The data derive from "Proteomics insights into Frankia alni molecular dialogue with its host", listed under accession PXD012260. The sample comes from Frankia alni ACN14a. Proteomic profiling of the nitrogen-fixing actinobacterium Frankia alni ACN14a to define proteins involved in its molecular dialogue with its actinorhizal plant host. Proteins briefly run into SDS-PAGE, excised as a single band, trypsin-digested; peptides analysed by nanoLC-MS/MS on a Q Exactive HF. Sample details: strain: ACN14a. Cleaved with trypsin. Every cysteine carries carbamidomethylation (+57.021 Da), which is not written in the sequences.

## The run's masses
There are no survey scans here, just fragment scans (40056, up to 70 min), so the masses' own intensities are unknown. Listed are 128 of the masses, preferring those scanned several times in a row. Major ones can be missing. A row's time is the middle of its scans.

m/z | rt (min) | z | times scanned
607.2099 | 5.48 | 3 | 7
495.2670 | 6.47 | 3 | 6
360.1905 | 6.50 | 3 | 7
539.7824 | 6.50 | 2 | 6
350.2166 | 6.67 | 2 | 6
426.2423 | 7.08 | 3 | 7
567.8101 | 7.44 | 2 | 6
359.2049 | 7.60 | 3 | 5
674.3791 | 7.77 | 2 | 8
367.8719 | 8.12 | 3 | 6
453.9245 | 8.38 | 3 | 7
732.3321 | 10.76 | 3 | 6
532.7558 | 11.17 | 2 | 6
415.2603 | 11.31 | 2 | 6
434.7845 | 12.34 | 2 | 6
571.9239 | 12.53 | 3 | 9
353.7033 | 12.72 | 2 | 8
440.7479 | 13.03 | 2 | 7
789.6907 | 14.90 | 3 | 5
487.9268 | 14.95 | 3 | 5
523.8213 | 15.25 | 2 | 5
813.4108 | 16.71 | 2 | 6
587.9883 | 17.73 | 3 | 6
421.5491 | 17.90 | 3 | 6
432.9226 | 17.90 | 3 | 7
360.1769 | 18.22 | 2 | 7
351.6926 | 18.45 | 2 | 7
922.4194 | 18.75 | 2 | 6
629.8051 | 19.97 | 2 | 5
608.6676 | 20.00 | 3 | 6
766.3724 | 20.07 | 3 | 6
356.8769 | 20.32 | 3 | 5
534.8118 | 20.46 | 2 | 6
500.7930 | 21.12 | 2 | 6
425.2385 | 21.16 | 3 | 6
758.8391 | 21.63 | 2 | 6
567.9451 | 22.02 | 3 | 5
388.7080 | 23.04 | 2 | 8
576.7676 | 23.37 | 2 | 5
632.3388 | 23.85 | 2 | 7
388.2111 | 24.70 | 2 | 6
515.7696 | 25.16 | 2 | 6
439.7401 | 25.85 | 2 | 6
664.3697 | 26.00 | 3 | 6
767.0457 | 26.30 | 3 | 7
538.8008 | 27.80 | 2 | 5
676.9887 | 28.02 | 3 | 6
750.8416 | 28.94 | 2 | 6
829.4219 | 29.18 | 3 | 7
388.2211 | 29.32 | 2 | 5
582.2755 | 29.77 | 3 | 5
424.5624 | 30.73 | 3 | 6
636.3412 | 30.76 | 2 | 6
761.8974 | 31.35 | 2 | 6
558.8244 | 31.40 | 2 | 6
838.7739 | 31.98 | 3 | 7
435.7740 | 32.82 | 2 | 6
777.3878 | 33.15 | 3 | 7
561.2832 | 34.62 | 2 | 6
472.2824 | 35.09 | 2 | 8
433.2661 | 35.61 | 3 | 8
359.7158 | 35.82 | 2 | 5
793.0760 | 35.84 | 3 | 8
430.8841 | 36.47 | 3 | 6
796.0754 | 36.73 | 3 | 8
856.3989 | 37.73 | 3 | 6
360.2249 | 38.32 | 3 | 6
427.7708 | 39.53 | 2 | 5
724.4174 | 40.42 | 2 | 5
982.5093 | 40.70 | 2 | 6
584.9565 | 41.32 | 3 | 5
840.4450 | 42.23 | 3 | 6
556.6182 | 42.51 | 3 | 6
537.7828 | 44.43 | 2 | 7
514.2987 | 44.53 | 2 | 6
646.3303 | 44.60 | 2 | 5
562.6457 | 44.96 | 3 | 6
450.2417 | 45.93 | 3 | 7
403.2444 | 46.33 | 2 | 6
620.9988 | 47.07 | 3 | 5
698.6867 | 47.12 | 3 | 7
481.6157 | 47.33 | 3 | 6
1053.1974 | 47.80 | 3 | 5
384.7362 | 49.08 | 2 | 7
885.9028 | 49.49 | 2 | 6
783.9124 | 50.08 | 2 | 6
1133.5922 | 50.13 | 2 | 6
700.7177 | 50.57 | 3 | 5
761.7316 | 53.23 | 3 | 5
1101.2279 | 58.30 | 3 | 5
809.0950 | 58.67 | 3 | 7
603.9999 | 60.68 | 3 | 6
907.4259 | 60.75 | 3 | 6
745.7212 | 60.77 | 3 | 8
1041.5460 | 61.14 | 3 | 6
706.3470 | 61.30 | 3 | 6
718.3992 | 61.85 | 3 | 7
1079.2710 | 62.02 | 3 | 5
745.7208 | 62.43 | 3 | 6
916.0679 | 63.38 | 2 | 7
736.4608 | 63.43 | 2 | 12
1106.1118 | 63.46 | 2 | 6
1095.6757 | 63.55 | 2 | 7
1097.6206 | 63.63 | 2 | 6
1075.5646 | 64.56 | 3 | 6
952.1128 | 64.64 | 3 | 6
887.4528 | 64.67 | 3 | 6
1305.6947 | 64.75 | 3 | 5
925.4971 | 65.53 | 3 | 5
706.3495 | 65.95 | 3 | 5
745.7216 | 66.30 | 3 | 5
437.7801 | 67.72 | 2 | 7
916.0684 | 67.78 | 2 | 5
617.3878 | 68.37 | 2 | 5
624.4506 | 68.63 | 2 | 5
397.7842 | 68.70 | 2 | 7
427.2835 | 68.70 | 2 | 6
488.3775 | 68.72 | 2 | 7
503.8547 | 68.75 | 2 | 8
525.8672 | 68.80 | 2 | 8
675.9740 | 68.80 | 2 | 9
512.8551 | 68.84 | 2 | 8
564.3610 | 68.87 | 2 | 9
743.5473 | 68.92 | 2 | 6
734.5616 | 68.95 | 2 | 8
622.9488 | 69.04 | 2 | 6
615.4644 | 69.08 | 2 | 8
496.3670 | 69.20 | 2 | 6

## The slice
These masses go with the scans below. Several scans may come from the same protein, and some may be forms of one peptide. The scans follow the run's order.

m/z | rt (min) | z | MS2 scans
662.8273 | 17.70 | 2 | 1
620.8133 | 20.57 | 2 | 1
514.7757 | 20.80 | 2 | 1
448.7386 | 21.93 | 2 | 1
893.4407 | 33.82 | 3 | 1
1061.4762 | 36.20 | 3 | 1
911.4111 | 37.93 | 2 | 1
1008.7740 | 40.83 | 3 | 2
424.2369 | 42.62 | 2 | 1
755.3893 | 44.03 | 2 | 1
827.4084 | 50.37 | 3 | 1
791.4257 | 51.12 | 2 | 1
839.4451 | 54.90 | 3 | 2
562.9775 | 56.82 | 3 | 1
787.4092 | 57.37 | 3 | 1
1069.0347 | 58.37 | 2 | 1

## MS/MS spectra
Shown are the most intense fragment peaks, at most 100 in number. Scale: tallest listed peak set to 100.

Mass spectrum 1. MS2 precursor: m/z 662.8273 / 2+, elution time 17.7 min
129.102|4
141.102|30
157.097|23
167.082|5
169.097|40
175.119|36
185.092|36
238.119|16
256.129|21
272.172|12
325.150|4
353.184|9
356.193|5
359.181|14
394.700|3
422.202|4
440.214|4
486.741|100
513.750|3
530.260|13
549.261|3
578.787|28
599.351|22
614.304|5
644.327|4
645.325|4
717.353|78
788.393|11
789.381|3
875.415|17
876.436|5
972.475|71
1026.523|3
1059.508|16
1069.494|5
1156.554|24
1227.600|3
Identified fragments:
- 175.119: y1
- 549.261: y5
- 717.353: y7
- 359.181: y7(2+)
- 788.393: y8
- 394.700: y8(2+)
- 875.415: y9
- 972.475: y10
- 486.741: y10(2+)
- 1059.508: y11
- 530.260: y11(2+)
- 1156.554: y12
- 578.787: y12(2+)
- 1227.600: y13
- 614.304: y13(2+)
- 169.097: b2
- 353.184: b4
- 141.102: a2
- 157.097: internal PS-CO
- 167.082: internal PS-H2O
- 185.092: internal PS
- 238.119: internal APS-H2O
- 256.129: internal APS
- 440.214: internal PSPSA
Top candidate: PAPSPSAPAGTTDR - almost certain

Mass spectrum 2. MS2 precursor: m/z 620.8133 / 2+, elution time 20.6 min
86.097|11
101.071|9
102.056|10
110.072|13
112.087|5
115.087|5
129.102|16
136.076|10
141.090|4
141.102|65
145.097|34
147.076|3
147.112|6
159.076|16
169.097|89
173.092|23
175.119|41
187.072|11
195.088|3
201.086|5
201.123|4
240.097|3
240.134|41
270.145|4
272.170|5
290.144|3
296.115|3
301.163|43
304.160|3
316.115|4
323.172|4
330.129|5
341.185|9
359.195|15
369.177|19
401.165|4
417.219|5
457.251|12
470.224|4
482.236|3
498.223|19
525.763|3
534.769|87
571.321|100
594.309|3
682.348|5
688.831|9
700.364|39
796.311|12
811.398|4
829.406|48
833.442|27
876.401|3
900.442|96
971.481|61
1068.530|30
Identified fragments:
- 175.119: y1
- 304.160: y2
- 571.321: y5
- 700.364: y6
- 829.406: y7
- 900.442: y8
- 971.481: y9
- 1068.530: y10
- 534.769: y10(2+)
- 173.092: b2
- 270.145: b3
- 341.185: b4
- 682.348: y6-H2O
- 811.398: y7-H2O
- 525.763: y10-H2O(2+)
- 323.172: b4-H2O
- 145.097: a2
- 141.102: internal AP-CO
- 169.097: internal AP
- 201.086: internal AE
- 240.134: internal APA
- 330.129: internal AEE
- 369.177: internal PAAE
- 401.165: internal AAEE
- 498.223: internal PAAEE
- 102.056: E immonium
- 112.087: R-NH3 immonium
Top candidate: TAPAAEEPAVER - almost certain

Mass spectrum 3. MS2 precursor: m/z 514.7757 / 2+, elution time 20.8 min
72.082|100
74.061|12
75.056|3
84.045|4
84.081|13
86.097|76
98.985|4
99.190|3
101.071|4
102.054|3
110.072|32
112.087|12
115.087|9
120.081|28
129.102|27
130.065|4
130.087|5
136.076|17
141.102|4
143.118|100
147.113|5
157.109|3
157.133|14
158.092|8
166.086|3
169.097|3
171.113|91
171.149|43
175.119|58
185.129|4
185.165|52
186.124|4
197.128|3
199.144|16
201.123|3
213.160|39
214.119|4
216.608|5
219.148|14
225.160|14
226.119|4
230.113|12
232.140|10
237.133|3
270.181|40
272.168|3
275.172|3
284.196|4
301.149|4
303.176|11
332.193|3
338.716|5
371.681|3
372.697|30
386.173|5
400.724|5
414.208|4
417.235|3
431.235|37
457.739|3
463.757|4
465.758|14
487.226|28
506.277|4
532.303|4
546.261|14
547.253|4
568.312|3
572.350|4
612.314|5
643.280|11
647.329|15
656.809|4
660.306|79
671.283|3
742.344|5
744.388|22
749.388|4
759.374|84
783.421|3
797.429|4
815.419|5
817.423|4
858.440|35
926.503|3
Identified fragments:
- 175.119: y1
- 303.176: y3
- 431.235: y4
- 546.261: y5
- 660.306: y6
- 759.374: y7
- 858.440: y8
- 171.113: b2
- 270.181: b3
- 157.109: y1-H2O
- 158.092: y1-NH3
- 414.208: y4-NH3
- 643.280: y6-NH3
- 742.344: y7-NH3
- 371.681: y7-NH3(2+)
- 143.118: a2
- 171.149: internal VV-CO
- 185.165: internal IV-CO
- 186.124: internal VN-CO
- 199.144: internal VV
- 213.160: internal IV
- 214.119: internal VN
- 72.082: V immonium
- 84.045: Q-NH3 immonium
- 86.097: L/I immonium
- 101.071: Q immonium
- 112.087: R-NH3 immonium
Top candidate: GIVVNDQGAR - almost certain

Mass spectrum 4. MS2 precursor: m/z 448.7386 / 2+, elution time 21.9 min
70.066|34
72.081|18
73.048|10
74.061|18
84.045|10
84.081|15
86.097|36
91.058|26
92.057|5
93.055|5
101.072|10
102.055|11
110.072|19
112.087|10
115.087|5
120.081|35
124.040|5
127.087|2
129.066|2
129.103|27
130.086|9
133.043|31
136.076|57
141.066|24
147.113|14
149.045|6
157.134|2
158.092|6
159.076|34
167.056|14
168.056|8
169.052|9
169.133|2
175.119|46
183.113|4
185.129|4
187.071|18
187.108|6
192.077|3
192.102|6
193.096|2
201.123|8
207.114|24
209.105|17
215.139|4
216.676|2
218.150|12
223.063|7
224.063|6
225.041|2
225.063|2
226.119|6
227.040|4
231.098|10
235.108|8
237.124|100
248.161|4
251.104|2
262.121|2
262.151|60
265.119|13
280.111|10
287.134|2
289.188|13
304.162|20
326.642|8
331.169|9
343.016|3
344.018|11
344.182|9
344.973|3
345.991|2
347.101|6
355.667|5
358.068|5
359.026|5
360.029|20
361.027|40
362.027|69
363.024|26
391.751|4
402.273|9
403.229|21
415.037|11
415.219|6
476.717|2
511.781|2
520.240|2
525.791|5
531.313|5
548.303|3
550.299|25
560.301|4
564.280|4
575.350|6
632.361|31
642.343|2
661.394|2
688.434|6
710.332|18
Identified fragments:
- 147.113: y1
- 218.150: y2
- 289.188: y3
- 402.273: y4
- 531.313: y5
- 632.361: y6
- 265.119: b2
- 129.103: y1-H2O
- 130.086: y1-NH3
- 201.123: y2-NH3
- 74.061: a1
- 237.124: a2
- 344.182: internal TEL
- 415.219: internal TELA
- 84.045: E-H2O immonium
- 84.081: K-NH3 immonium
- 86.097: L/I immonium
- 102.055: E immonium
- 136.076: Y immonium
Top candidate: TYTELAAK - almost certain
Likely interfering peptide: GECFVER/2 at m/z 448.70, with y1 175.119, b2 187.071, y2 304.162, b3 347.101, y3 403.229, y4 550.299, y5 710.332

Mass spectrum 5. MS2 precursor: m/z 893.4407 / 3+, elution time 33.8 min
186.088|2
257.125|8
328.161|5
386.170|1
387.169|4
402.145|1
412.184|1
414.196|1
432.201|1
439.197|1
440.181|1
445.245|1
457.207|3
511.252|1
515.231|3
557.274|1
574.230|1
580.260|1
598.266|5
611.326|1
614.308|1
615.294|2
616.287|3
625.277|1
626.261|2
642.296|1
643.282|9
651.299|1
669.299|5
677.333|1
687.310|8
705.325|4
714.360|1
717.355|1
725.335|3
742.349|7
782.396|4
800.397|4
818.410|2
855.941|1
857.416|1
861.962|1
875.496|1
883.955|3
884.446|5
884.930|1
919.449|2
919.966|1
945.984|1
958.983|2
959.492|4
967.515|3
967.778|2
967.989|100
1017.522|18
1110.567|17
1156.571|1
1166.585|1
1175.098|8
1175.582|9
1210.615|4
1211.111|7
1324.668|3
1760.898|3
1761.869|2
Identified fragments:
- 717.355: y7
- 1156.571: y12
- 614.308: y13(2+)
- 1324.668: y14
- 883.955: y19(2+)
- 919.449: y20(2+)
- 967.989: y21(2+)
- 1017.522: y22(2+)
- 1110.567: y23(2+)
- 1175.098: y24(2+)
- 1210.615: y25(2+)
- 257.125: b3
- 328.161: b4
- 457.207: b5
- 643.282: b6
- 742.349: b7
- 857.416: y9-H2O
- 958.983: y21-H2O(2+)
- 959.492: y21-NH3(2+)
- 1166.585: y24-NH3(2+)
- 439.197: b5-H2O
- 440.181: b5-NH3
- 625.277: b6-H2O
- 626.261: b6-NH3
- 725.335: b7-NH3
- 800.397: b17-H2O(2+)
- 615.294: a6
- 714.360: a7
- 186.088: internal GQ
- 386.170: internal GQAE
- 387.169: internal AEW
- 515.231: internal QAEW
- 1211.111: y25(2+) iso1
Top candidate: AGQAEWVPAGAASRPAPSPSAPAGTTDR with an M+2 precursor - highly likely

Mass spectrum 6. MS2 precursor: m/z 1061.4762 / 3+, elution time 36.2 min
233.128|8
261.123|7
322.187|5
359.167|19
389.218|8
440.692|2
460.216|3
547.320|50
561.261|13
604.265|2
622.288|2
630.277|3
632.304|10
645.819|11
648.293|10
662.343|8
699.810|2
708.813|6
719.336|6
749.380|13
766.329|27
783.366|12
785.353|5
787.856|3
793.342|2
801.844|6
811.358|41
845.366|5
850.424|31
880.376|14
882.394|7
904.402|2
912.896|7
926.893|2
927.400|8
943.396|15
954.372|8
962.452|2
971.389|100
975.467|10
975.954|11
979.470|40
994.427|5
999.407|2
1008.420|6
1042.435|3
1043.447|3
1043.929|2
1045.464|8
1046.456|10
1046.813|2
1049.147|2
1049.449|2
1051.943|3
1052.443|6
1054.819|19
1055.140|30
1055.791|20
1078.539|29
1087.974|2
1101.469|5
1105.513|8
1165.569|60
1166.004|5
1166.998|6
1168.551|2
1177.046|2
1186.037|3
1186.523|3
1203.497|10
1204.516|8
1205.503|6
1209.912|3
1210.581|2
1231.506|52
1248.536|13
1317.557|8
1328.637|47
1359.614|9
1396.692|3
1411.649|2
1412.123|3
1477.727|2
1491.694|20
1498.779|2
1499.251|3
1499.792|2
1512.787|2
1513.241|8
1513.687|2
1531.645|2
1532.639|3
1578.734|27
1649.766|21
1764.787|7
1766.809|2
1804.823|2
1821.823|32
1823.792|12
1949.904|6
Identified fragments:
- 547.320: y5
- 662.343: y6
- 749.380: y7
- 850.424: y8
- 979.470: y9
- 1078.539: y10
- 1165.569: y11
- 1328.637: y12
- 1491.694: y13
- 1578.734: y14
- 1649.766: y15
- 1764.787: y16
- 1821.823: y17
- 1949.904: y18
- 975.467: y18(2+)
- 1105.513: y20(2+)
- 1411.649: y25(2+)
- 359.167: b3
- 460.216: b4
- 561.261: b5
- 648.293: b6
- 811.358: b7
- 971.389: b8
- 1231.506: b10
- 1359.614: b11
- 708.813: b12(2+)
- 1531.645: b13
- 766.329: b13(2+)
- 801.844: b14(2+)
- 845.366: b15(2+)
- 926.893: b16(2+)
- 1008.420: b17(2+)
- 1051.943: b18(2+)
- 1101.469: b19(2+)
- 1166.004: b20(2+)
- 1317.557: b23(2+)
- 962.452: y9-NH3
- 630.277: b6-H2O
- 793.342: b7-H2O
- 954.372: b8-NH3
- 699.810: b12-H2O(2+)
- 999.407: b17-H2O(2+)
- 1043.447: b18-NH3(2+)
- 783.366: a7
- 943.396: a8
- 1054.819: p-H2O(3+)
- 1055.140: p-NH3(3+)
- 233.128: internal PY-CO
- 261.123: internal PY
- 389.218: internal PYK
- 632.304: internal PYKGDA
- 927.400: b16(2+) iso1
- 1052.443: b18(2+) iso1
- 1532.639: b13 iso1
Top candidate: RSDTTSYCPYKGDASYYSVETSDGTTLR with an M+2 precursor - almost certain

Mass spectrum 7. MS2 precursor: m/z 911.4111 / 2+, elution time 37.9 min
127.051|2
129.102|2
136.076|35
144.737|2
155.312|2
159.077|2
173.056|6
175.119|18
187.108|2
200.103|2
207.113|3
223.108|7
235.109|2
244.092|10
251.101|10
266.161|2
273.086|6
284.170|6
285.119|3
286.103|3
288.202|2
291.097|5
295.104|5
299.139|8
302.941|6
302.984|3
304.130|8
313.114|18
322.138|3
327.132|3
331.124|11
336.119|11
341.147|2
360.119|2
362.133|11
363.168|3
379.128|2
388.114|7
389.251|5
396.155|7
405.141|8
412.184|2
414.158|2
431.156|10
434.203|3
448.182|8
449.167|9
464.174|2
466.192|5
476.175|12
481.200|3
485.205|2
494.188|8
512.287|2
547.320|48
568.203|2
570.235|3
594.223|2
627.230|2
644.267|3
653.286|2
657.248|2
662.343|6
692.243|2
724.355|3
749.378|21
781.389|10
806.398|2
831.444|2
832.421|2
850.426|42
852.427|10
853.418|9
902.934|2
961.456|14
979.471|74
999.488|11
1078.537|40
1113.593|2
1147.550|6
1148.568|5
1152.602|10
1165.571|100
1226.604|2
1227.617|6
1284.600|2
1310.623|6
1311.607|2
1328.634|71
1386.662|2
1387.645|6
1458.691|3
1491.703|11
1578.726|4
Identified fragments:
- 175.119: y1
- 288.202: y2
- 389.251: y3
- 547.320: y5
- 662.343: y6
- 749.378: y7
- 850.426: y8
- 979.471: y9
- 1078.537: y10
- 1165.571: y11
- 1328.634: y12
- 1491.703: y13
- 1578.726: y14
- 173.056: b2
- 244.092: b3
- 331.124: b4
- 494.188: b5
- 657.248: b6
- 832.421: y8-H2O
- 961.456: y9-H2O
- 1147.550: y11-H2O
- 1310.623: y12-H2O
- 1311.607: y12-NH3
- 313.114: b4-H2O
- 476.175: b5-H2O
- 466.192: a5
- 159.077: internal AS
- 187.108: internal SV
- 223.108: internal SY-CO
- 251.101: internal SY
- 299.139: internal YY-CO
- 304.130: internal ASY-H2O
- 322.138: internal ASY
- 327.132: internal YY
- 485.205: internal ASYY
- 136.076: Y immonium
Top candidate: GDASYYSVETSDGTTLR - almost certain

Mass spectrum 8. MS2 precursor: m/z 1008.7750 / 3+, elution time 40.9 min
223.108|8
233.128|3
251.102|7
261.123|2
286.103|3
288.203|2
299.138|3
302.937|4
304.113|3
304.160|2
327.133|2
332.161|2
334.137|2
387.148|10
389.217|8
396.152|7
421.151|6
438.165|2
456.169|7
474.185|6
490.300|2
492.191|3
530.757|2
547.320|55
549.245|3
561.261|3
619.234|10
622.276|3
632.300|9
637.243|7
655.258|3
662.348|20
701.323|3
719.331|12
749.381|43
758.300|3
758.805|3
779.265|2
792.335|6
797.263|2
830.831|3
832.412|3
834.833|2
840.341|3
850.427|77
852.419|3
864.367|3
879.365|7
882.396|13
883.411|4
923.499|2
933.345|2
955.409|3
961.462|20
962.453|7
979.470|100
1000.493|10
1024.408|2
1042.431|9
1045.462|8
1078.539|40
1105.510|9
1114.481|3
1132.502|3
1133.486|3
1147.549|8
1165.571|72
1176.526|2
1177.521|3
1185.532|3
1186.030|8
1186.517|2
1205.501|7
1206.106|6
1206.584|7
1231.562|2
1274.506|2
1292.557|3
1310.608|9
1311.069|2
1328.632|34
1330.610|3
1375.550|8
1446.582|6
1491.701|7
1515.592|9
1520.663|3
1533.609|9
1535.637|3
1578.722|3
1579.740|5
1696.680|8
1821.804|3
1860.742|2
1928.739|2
Against scan 7, this peptide measures about 1202.50 Da heavier. The peaks in common include scan 7's y7, y8, y9, y10, y11, y12, y13 and y14. Shifted by that mass: scan 7's b2 to 1375.550 (b12 here), b3 to 1446.582 (b13 here), b4 to 1533.609 (b14 here), b5 to 1696.680 (b15 here).
Identified fragments:
- 288.203: y2
- 490.300: y4
- 547.320: y5
- 662.348: y6
- 749.381: y7
- 850.427: y8
- 979.470: y9
- 1078.539: y10
- 1165.571: y11
- 1328.632: y12
- 1491.701: y13
- 1578.722: y14
- 1821.804: y17
- 1105.510: y20(2+)
- 1185.532: y21(2+)
- 304.113: b3
- 492.191: b5
- 655.258: b6
- 1375.550: b12
- 1446.582: b13
- 1533.609: b14
- 1696.680: b15
- 832.412: y8-H2O
- 961.462: y9-H2O
- 1147.549: y11-H2O
- 1176.526: y21-H2O(2+)
- 286.103: b3-H2O
- 387.148: b4-H2O
- 474.185: b5-H2O
- 637.243: b6-H2O
- 1515.592: b14-H2O
- 758.300: b14-H2O(2+)
- 758.805: b14-NH3(2+)
- 223.108: internal SY-CO
- 233.128: internal PY-CO
- 251.102: internal SY
- 261.123: internal PY
- 299.138: internal YY-CO
- 327.133: internal YY
- 389.217: internal PYK
- 421.151: internal YCP
- 549.245: internal CPYK
- 632.300: internal PYKGDA
- 1186.030: y21(2+) iso1
Top candidate: SDTTSYCPYKGDASYYSVETSDGTTLR - almost certain

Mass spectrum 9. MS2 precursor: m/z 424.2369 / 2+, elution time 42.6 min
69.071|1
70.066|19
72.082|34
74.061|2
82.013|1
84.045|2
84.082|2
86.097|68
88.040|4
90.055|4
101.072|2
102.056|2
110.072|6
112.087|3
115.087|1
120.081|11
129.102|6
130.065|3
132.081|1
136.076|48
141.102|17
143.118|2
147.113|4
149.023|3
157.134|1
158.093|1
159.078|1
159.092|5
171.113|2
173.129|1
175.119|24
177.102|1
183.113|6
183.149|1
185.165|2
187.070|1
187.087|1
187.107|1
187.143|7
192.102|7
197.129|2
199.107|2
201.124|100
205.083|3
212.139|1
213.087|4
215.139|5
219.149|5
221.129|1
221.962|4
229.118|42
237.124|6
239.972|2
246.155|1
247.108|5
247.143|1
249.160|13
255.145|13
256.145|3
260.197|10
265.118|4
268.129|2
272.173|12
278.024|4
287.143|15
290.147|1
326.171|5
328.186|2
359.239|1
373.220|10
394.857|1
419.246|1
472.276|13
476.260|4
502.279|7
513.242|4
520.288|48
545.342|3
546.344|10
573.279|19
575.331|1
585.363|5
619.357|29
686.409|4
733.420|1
Identified fragments:
- 175.119: y1
- 272.173: y2
- 373.220: y3
- 520.288: y4
- 619.357: y5
- 229.118: b2
- 328.186: b3
- 158.093: y1-NH3
- 255.145: y2-NH3
- 502.279: y4-H2O
- 88.040: a1
- 201.124: a2
- 171.113: internal TP-CO
- 199.107: internal TP
- 219.149: internal VF-CO
- 247.143: internal VF
- 70.066: P immonium
- 72.082: V immonium
- 74.061: T immonium
- 86.097: L/I immonium
- 112.087: R-NH3 immonium
- 120.081: F immonium
Top candidate: DLVFTPR - almost certain

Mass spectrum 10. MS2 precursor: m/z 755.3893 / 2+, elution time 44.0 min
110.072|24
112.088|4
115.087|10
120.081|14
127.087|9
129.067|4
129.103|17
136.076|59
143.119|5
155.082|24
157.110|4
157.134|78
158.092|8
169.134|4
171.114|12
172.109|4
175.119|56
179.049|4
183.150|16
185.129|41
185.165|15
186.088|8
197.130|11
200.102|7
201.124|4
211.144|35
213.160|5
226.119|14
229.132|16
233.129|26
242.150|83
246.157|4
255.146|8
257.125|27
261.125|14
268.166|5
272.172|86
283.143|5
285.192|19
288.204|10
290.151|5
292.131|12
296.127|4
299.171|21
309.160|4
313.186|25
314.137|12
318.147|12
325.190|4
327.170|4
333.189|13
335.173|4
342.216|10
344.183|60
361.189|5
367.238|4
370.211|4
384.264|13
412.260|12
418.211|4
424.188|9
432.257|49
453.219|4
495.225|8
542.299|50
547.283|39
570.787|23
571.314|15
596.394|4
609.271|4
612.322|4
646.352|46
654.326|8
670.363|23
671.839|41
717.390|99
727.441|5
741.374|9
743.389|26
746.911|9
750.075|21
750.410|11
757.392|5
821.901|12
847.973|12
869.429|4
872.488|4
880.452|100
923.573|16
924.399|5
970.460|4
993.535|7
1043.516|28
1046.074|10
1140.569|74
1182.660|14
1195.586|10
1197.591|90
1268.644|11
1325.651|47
Identified fragments:
- 175.119: y1
- 246.157: y2
- 333.189: y3
- 432.257: y4
- 547.283: y5
- 646.352: y6
- 717.390: y7
- 880.452: y8
- 1043.516: y9
- 1140.569: y10
- 570.787: y10(2+)
- 1197.591: y11
- 1325.651: y13
- 185.129: b2
- 242.150: b3
- 313.186: b4
- 370.211: b5
- 157.110: y1-H2O
- 158.092: y1-NH3
- 229.132: y2-NH3
- 654.326: y13-H2O(2+)
- 157.134: a2
- 285.192: a4
- 342.216: a5
- 127.087: internal GP-CO
- 129.067: internal GA
- 143.119: internal IG-CO
- 155.082: internal GP
- 171.114: internal IG
- 186.088: internal GAG
- 226.119: internal AGP
- 233.129: internal PY-CO
- 261.125: internal PY
- 299.171: internal IGAG
- 318.147: internal GPY
- 424.188: internal PYY
- 495.225: internal PYYA
- 112.088: R-NH3 immonium
- 136.076: Y immonium
Top candidate: AIGAGPYYAVDVSAR - almost certain

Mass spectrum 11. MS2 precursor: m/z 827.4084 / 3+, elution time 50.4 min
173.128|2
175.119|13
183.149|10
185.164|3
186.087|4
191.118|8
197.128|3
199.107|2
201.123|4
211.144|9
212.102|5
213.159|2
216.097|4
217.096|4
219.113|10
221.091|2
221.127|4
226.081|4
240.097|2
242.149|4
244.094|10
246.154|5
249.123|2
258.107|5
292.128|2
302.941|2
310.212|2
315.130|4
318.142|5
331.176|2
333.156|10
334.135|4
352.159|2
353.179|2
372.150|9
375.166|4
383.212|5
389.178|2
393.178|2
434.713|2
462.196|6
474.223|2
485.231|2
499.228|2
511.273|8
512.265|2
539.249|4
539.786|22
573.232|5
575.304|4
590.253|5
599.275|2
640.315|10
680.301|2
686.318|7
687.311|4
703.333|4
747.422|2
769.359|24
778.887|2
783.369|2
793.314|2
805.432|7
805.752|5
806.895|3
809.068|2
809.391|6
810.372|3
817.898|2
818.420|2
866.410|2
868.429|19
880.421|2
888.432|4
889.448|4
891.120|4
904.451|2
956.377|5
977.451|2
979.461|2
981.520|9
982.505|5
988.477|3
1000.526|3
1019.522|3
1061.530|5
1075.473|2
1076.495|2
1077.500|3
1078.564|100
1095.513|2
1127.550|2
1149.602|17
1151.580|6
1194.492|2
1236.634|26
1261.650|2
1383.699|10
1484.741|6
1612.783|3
Identified fragments:
- 175.119: y1
- 246.154: y2
- 383.212: y3
- 511.273: y4
- 640.315: y5
- 769.359: y6
- 868.429: y7
- 434.713: y7(2+)
- 981.520: y8
- 1078.564: y9
- 539.786: y9(2+)
- 1149.602: y10
- 575.304: y10(2+)
- 1236.634: y11
- 1383.699: y12
- 1484.741: y13
- 1612.783: y15
- 806.895: y15(2+)
- 888.432: y16(2+)
- 219.113: b2
- 333.156: b3
- 462.196: b4
- 590.253: b5
- 703.333: b6
- 866.410: b7
- 1095.513: b10
- 1061.530: y9-NH3
- 573.232: b5-NH3
- 686.318: b6-NH3
- 977.451: b9-NH3
- 1077.500: b10-H2O
- 191.118: a2
- 183.149: internal PL-CO
- 185.164: internal LV-CO
- 186.087: internal AN
- 211.144: internal PL
- 213.159: internal LV
- 216.097: internal NE-CO
- 221.091: internal YG
- 221.127: internal TF-CO
- 226.081: internal NE-H2O
- 240.097: internal EQ-H2O
- 242.149: internal QL
- 244.094: internal NE
- 249.123: internal TF
- 258.107: internal EQ
- 292.128: internal YGA
- 310.212: internal PLV
- 315.130: internal ANE
- 372.150: internal NEQ
- 393.178: internal YGAT
Top candidate: FANEQLYGATFSAPLVEEQHAR with an M+2 precursor - almost certain

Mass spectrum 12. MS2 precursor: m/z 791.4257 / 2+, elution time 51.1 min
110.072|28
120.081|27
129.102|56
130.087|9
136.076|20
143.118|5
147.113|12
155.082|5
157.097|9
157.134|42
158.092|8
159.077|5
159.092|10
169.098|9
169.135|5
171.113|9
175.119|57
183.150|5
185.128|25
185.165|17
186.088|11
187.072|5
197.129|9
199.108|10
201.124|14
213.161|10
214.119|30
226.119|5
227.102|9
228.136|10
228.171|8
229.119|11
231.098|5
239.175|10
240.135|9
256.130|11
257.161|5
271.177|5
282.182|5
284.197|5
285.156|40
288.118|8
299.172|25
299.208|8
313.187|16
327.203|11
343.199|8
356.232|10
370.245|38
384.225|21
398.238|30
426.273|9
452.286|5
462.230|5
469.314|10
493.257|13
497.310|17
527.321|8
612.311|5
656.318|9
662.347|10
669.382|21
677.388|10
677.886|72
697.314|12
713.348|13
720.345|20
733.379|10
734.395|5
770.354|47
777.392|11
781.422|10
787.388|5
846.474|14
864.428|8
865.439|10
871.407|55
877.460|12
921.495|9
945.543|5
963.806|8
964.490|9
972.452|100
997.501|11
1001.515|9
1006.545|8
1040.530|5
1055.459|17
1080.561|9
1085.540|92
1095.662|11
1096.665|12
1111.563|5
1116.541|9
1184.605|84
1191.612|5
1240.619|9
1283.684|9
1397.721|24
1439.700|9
Identified fragments:
- 175.119: y1
- 493.257: y4
- 656.318: y5
- 713.348: y6
- 770.354: y7
- 871.407: y8
- 972.452: y9
- 1085.540: y10
- 1184.605: y11
- 1283.684: y12
- 1397.721: y14
- 185.128: b2
- 299.172: b4
- 398.238: b5
- 497.310: b6
- 158.092: y1-NH3
- 662.347: y13-NH3(2+)
- 157.134: a2
- 271.177: a4
- 370.245: a5
- 469.314: a6
- 129.102: internal GV-CO
- 143.118: internal IG-CO
- 157.097: internal GV
- 159.077: internal TG
- 171.113: internal IG
- 185.165: internal VL-CO
- 213.161: internal VL
- 214.119: internal GGV
- 228.136: internal IGG
- 313.187: internal GGVV
- 327.203: internal IGGV
- 120.081: F immonium
- 136.076: Y immonium
Top candidate: AIGGVVLTTGGYGFNR - almost certain

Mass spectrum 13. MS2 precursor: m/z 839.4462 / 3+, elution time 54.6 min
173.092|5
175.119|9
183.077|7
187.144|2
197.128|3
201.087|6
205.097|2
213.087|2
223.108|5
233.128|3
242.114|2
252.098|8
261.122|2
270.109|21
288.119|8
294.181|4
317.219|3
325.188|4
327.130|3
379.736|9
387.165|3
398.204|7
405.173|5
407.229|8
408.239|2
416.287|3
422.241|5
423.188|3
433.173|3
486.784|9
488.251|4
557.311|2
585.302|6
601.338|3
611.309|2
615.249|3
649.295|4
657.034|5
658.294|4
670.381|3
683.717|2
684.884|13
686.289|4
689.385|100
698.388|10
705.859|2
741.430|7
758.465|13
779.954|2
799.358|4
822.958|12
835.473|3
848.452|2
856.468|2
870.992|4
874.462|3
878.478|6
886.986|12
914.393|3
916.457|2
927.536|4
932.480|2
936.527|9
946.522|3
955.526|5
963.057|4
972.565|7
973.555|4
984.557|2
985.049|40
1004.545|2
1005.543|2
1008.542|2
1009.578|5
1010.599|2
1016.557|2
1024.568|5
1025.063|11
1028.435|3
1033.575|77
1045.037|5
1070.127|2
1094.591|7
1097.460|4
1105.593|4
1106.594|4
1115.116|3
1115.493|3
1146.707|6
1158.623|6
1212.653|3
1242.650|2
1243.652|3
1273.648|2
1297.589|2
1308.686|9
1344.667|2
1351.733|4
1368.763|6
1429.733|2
Identified fragments:
- 175.119: y1
- 758.465: y6
- 379.736: y6(2+)
- 972.565: y8
- 486.784: y8(2+)
- 1158.623: y10
- 1368.763: y12
- 684.884: y12(2+)
- 741.430: y13(2+)
- 822.958: y14(2+)
- 886.986: y15(2+)
- 936.527: y16(2+)
- 985.049: y17(2+)
- 1033.575: y18(2+)
- 1115.116: y19(2+)
- 201.087: b2
- 288.119: b3
- 1429.733: b13
- 856.468: y7-NH3
- 955.526: y8-NH3
- 1351.733: y12-NH3
- 878.478: y15-NH3(2+)
- 1024.568: y18-H2O(2+)
- 1025.063: y18-NH3(2+)
- 1106.594: y19-NH3(2+)
- 183.077: b2-H2O
- 270.109: b3-H2O
- 433.173: b4-H2O
- 173.092: a2
- 197.128: internal PV
- 233.128: internal YP-CO
- 261.122: internal YP
- 294.181: internal PPV
- 325.188: internal PVQ
- 422.241: internal PPVQ
- 488.251: internal PVQY
- 585.302: internal PPVQY
- 601.338: internal PVQYI
- 611.309: internal PIADVD
- 698.388: internal PPVQYI
Top candidate: EASYPPVQYIPIADVDQSVLRR - almost certain

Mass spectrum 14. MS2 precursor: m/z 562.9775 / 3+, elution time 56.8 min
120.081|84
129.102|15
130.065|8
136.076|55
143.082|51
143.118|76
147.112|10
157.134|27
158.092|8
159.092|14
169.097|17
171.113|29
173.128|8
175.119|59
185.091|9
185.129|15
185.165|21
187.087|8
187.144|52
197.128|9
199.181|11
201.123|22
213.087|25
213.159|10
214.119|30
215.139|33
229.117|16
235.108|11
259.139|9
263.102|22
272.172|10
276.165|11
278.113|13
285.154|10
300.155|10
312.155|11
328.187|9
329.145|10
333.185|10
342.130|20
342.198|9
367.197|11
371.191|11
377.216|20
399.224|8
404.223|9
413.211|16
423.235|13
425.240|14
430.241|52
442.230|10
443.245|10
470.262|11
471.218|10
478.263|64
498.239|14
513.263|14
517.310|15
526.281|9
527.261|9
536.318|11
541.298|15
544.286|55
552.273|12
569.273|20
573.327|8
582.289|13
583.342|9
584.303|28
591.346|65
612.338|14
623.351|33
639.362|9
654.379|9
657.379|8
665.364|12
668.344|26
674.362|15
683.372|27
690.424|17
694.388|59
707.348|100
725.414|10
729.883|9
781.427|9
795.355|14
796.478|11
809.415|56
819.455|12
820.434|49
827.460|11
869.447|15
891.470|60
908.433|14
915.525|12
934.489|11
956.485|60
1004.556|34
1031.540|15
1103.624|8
Identified fragments:
- 175.119: y1
- 333.185: y3
- 430.241: y4
- 544.286: y5
- 707.348: y6
- 820.434: y7
- 891.470: y8
- 1004.556: y9
- 1103.624: y10
- 143.082: b2
- 214.119: b3
- 285.154: b4
- 471.218: b6
- 584.303: b7
- 683.372: b8
- 158.092: y1-NH3
- 413.211: y4-NH3
- 527.261: y5-NH3
- 665.364: b8-H2O
- 300.155: internal ADL
- 328.187: internal DLV
- 329.145: internal AAAD
- 371.191: internal AADL
- 399.224: internal ADLV
- 136.076: Y immonium
Top candidate: AAAAADLVLAIYNPASR - almost certain
Likely interfering peptide: GIFDASLFTR/2 at m/z 563.80, with b2 171.113, y2 276.165, y3 423.235, y4 536.318, y5 623.351, y6 694.388, y7 809.415, y8 956.485

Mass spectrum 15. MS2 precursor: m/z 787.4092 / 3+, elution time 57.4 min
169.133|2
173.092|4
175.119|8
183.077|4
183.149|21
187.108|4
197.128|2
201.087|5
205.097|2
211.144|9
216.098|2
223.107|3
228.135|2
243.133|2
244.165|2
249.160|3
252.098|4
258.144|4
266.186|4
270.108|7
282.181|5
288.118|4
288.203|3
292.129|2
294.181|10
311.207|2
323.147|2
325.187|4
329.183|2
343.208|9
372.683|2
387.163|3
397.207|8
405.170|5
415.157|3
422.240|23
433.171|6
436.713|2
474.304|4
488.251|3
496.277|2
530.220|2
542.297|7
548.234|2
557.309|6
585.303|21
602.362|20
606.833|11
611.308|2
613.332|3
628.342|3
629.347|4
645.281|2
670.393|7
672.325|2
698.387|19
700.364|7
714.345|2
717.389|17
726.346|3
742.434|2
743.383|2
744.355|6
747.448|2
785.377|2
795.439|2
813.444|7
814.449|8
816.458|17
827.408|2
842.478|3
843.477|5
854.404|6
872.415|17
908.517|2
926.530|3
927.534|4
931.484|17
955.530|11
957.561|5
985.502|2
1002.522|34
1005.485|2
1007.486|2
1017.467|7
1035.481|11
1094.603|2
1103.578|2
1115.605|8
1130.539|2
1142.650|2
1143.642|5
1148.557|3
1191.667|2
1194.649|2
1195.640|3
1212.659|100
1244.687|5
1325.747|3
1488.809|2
Against scan 13, the neutral mass is about 156.11 Da lighter. Recurring here: that scan's b2, b3 and y1. Moved by the same mass, divided by the ion's charge: that scan's y6 to 602.362 (y5 here), y8 to 816.458 (y7 here), y10 to 1002.522 (y9 here), y12 to 1212.659 (y11 here), y12(2+) to 606.833 (y11(2+) here).
Identified fragments:
- 175.119: y1
- 288.203: y2
- 474.304: y4
- 602.362: y5
- 717.389: y6
- 816.458: y7
- 931.484: y8
- 1002.522: y9
- 1115.605: y10
- 1212.659: y11
- 606.833: y11(2+)
- 1325.747: y12
- 1488.809: y13
- 955.530: y17(2+)
- 201.087: b2
- 288.118: b3
- 548.234: b5
- 744.355: b7
- 872.415: b8
- 1035.481: b9
- 1148.557: b10
- 700.364: y6-NH3
- 985.502: y9-NH3
- 1194.649: y11-H2O
- 1195.640: y11-NH3
- 183.077: b2-H2O
- 270.108: b3-H2O
- 433.171: b4-H2O
- 530.220: b5-H2O
- 726.346: b7-H2O
- 854.404: b8-H2O
- 1017.467: b9-H2O
- 173.092: a2
- 1007.486: a9
- 169.133: internal PV-CO
- 183.149: internal IP-CO
- 197.128: internal PV
- 211.144: internal IP
- 216.098: internal QS
- 228.135: internal VQ
- 282.181: internal PIA
- 292.129: internal QY
- 294.181: internal PPV
- 325.187: internal PVQ
- 397.207: internal PIAD
- 422.240: internal PPVQ
- 488.251: internal PVQY
- 496.277: internal PIADV
- 585.303: internal PPVQY
- 611.308: internal PIADVD
- 698.387: internal PPVQYI
Top candidate: EASYPPVQYIPIADVDQSVLR - almost certain
Likely interfering peptide: SVAATWITLGLDPAR/2 at m/z 785.93, with b2 187.108, b3 258.144, b4 329.183, y3 343.208, y6 628.342, y8 842.478

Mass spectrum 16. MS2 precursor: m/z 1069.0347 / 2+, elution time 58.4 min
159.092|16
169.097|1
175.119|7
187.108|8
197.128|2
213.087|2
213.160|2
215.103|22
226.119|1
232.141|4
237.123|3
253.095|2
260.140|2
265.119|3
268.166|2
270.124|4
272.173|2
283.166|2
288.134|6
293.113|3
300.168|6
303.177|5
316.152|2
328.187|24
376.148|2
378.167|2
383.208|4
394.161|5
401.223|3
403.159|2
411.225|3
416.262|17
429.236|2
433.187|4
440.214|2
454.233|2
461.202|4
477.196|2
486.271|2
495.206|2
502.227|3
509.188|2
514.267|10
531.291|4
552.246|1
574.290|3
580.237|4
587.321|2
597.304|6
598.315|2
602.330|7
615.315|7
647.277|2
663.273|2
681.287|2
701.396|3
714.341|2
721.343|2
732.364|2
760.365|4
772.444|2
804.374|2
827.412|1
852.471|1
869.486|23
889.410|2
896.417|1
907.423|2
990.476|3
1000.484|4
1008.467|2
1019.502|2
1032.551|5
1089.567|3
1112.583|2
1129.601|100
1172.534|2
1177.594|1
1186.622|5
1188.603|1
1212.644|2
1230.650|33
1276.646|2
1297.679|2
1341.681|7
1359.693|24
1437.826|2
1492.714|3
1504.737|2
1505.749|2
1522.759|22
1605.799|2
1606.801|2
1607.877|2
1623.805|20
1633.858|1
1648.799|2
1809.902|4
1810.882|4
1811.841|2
Identified fragments:
- 175.119: y1
- 232.141: y2
- 303.177: y3
- 416.262: y4
- 531.291: y5
- 602.330: y6
- 701.396: y7
- 869.486: y9
- 1032.551: y10
- 1129.601: y11
- 1230.650: y12
- 1359.693: y13
- 1522.759: y14
- 1623.805: y15
- 215.103: b2
- 328.187: b3
- 514.267: b4
- 615.315: b5
- 907.423: b7
- 1008.467: b8
- 1112.583: y11-NH3
- 1212.644: y12-H2O
- 1341.681: y13-H2O
- 1504.737: y14-H2O
- 1605.799: y15-H2O
- 597.304: b5-H2O
- 760.365: b6-H2O
- 889.410: b7-H2O
- 187.108: a2
- 486.271: a4
- 587.321: a5
- 169.097: internal PA
- 213.160: internal VI
- 237.123: internal TY-CO
- 260.140: internal WT-CO
- 265.119: internal TY
- 268.166: internal PAV
- 270.124: internal WT-H2O
- 288.134: internal WT
- 293.113: internal YE
- 376.148: internal TYE-H2O
- 383.208: internal IWT-H2O
- 394.161: internal TYE
- 401.223: internal IWT
- 454.233: internal PAVAD
- 495.206: internal TYET
- 580.237: internal WTYE
- 159.092: W immonium
- 1505.749: y14-H2O iso1
- 1606.801: y15-H2O iso1
Top candidate: DVIWTYETPYPAVADIAGR - almost certain

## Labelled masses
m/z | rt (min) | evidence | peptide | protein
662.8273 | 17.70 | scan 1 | PAPSPSAPAGTTDR | cobI
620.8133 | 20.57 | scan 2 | TAPAAEEPAVER | cobI
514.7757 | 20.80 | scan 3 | GIVVNDQGAR | Reductase flavoprotein subunit (Q0RLC3)
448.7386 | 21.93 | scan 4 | TYTELAAK | Reductase flavoprotein subunit (Q0RLC3)
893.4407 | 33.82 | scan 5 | AGQAEWVPAGAASRPAPSPSAPAGTTDR with an M+2 precursor | cobI
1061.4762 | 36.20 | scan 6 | RSDTTSYCPYKGDASYYSVETSDGTTLR with an M+2 precursor | DUF427 domain-containing protein (Q0RT93)
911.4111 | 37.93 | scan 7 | GDASYYSVETSDGTTLR | DUF427 domain-containing protein (Q0RT93)
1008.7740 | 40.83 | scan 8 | SDTTSYCPYKGDASYYSVETSDGTTLR | DUF427 domain-containing protein (Q0RT93)
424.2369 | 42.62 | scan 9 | DLVFTPR | cobI
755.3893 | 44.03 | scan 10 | AIGAGPYYAVDVSAR | Reductase flavoprotein subunit (Q0RLC3)
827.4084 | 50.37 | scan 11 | FANEQLYGATFSAPLVEEQHAR with an M+2 precursor | Reductase flavoprotein subunit (Q0RLC3)
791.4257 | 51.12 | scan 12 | AIGGVVLTTGGYGFNR | Reductase flavoprotein subunit (Q0RLC3)
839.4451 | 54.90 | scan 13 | EASYPPVQYIPIADVDQSVLRR | DUF427 domain-containing protein (Q0RT93)
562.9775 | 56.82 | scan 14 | AAAAADLVLAIYNPASR | cobI
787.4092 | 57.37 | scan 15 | EASYPPVQYIPIADVDQSVLR | DUF427 domain-containing protein (Q0RT93)
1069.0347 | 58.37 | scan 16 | DVIWTYETPYPAVADIAGR | DUF427 domain-containing protein (Q0RT93)

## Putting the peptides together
- Scans 1, 2, 5, 9 and 14: 5 peptides of Cobalamin biosynthesis protein COBIJ (cobI, Q0RNA7). These scans cover residues 260-299, 460-476 and 548-554 of its 559 residues.
- Scans 3, 4, 10, 11 and 12: 5 peptides of Reductase flavoprotein subunit (FRAAL3038, Q0RLC3). These scans cover residues 227-234, 265-280, 337-368 and 454-468 of its 587 residues.
- Scans 6, 7, 8, 13, 15 and 16: 6 peptides of DUF427 domain-containing protein (FRAAL0533, Q0RT93). These scans cover residues 21-88 of its 105 residues.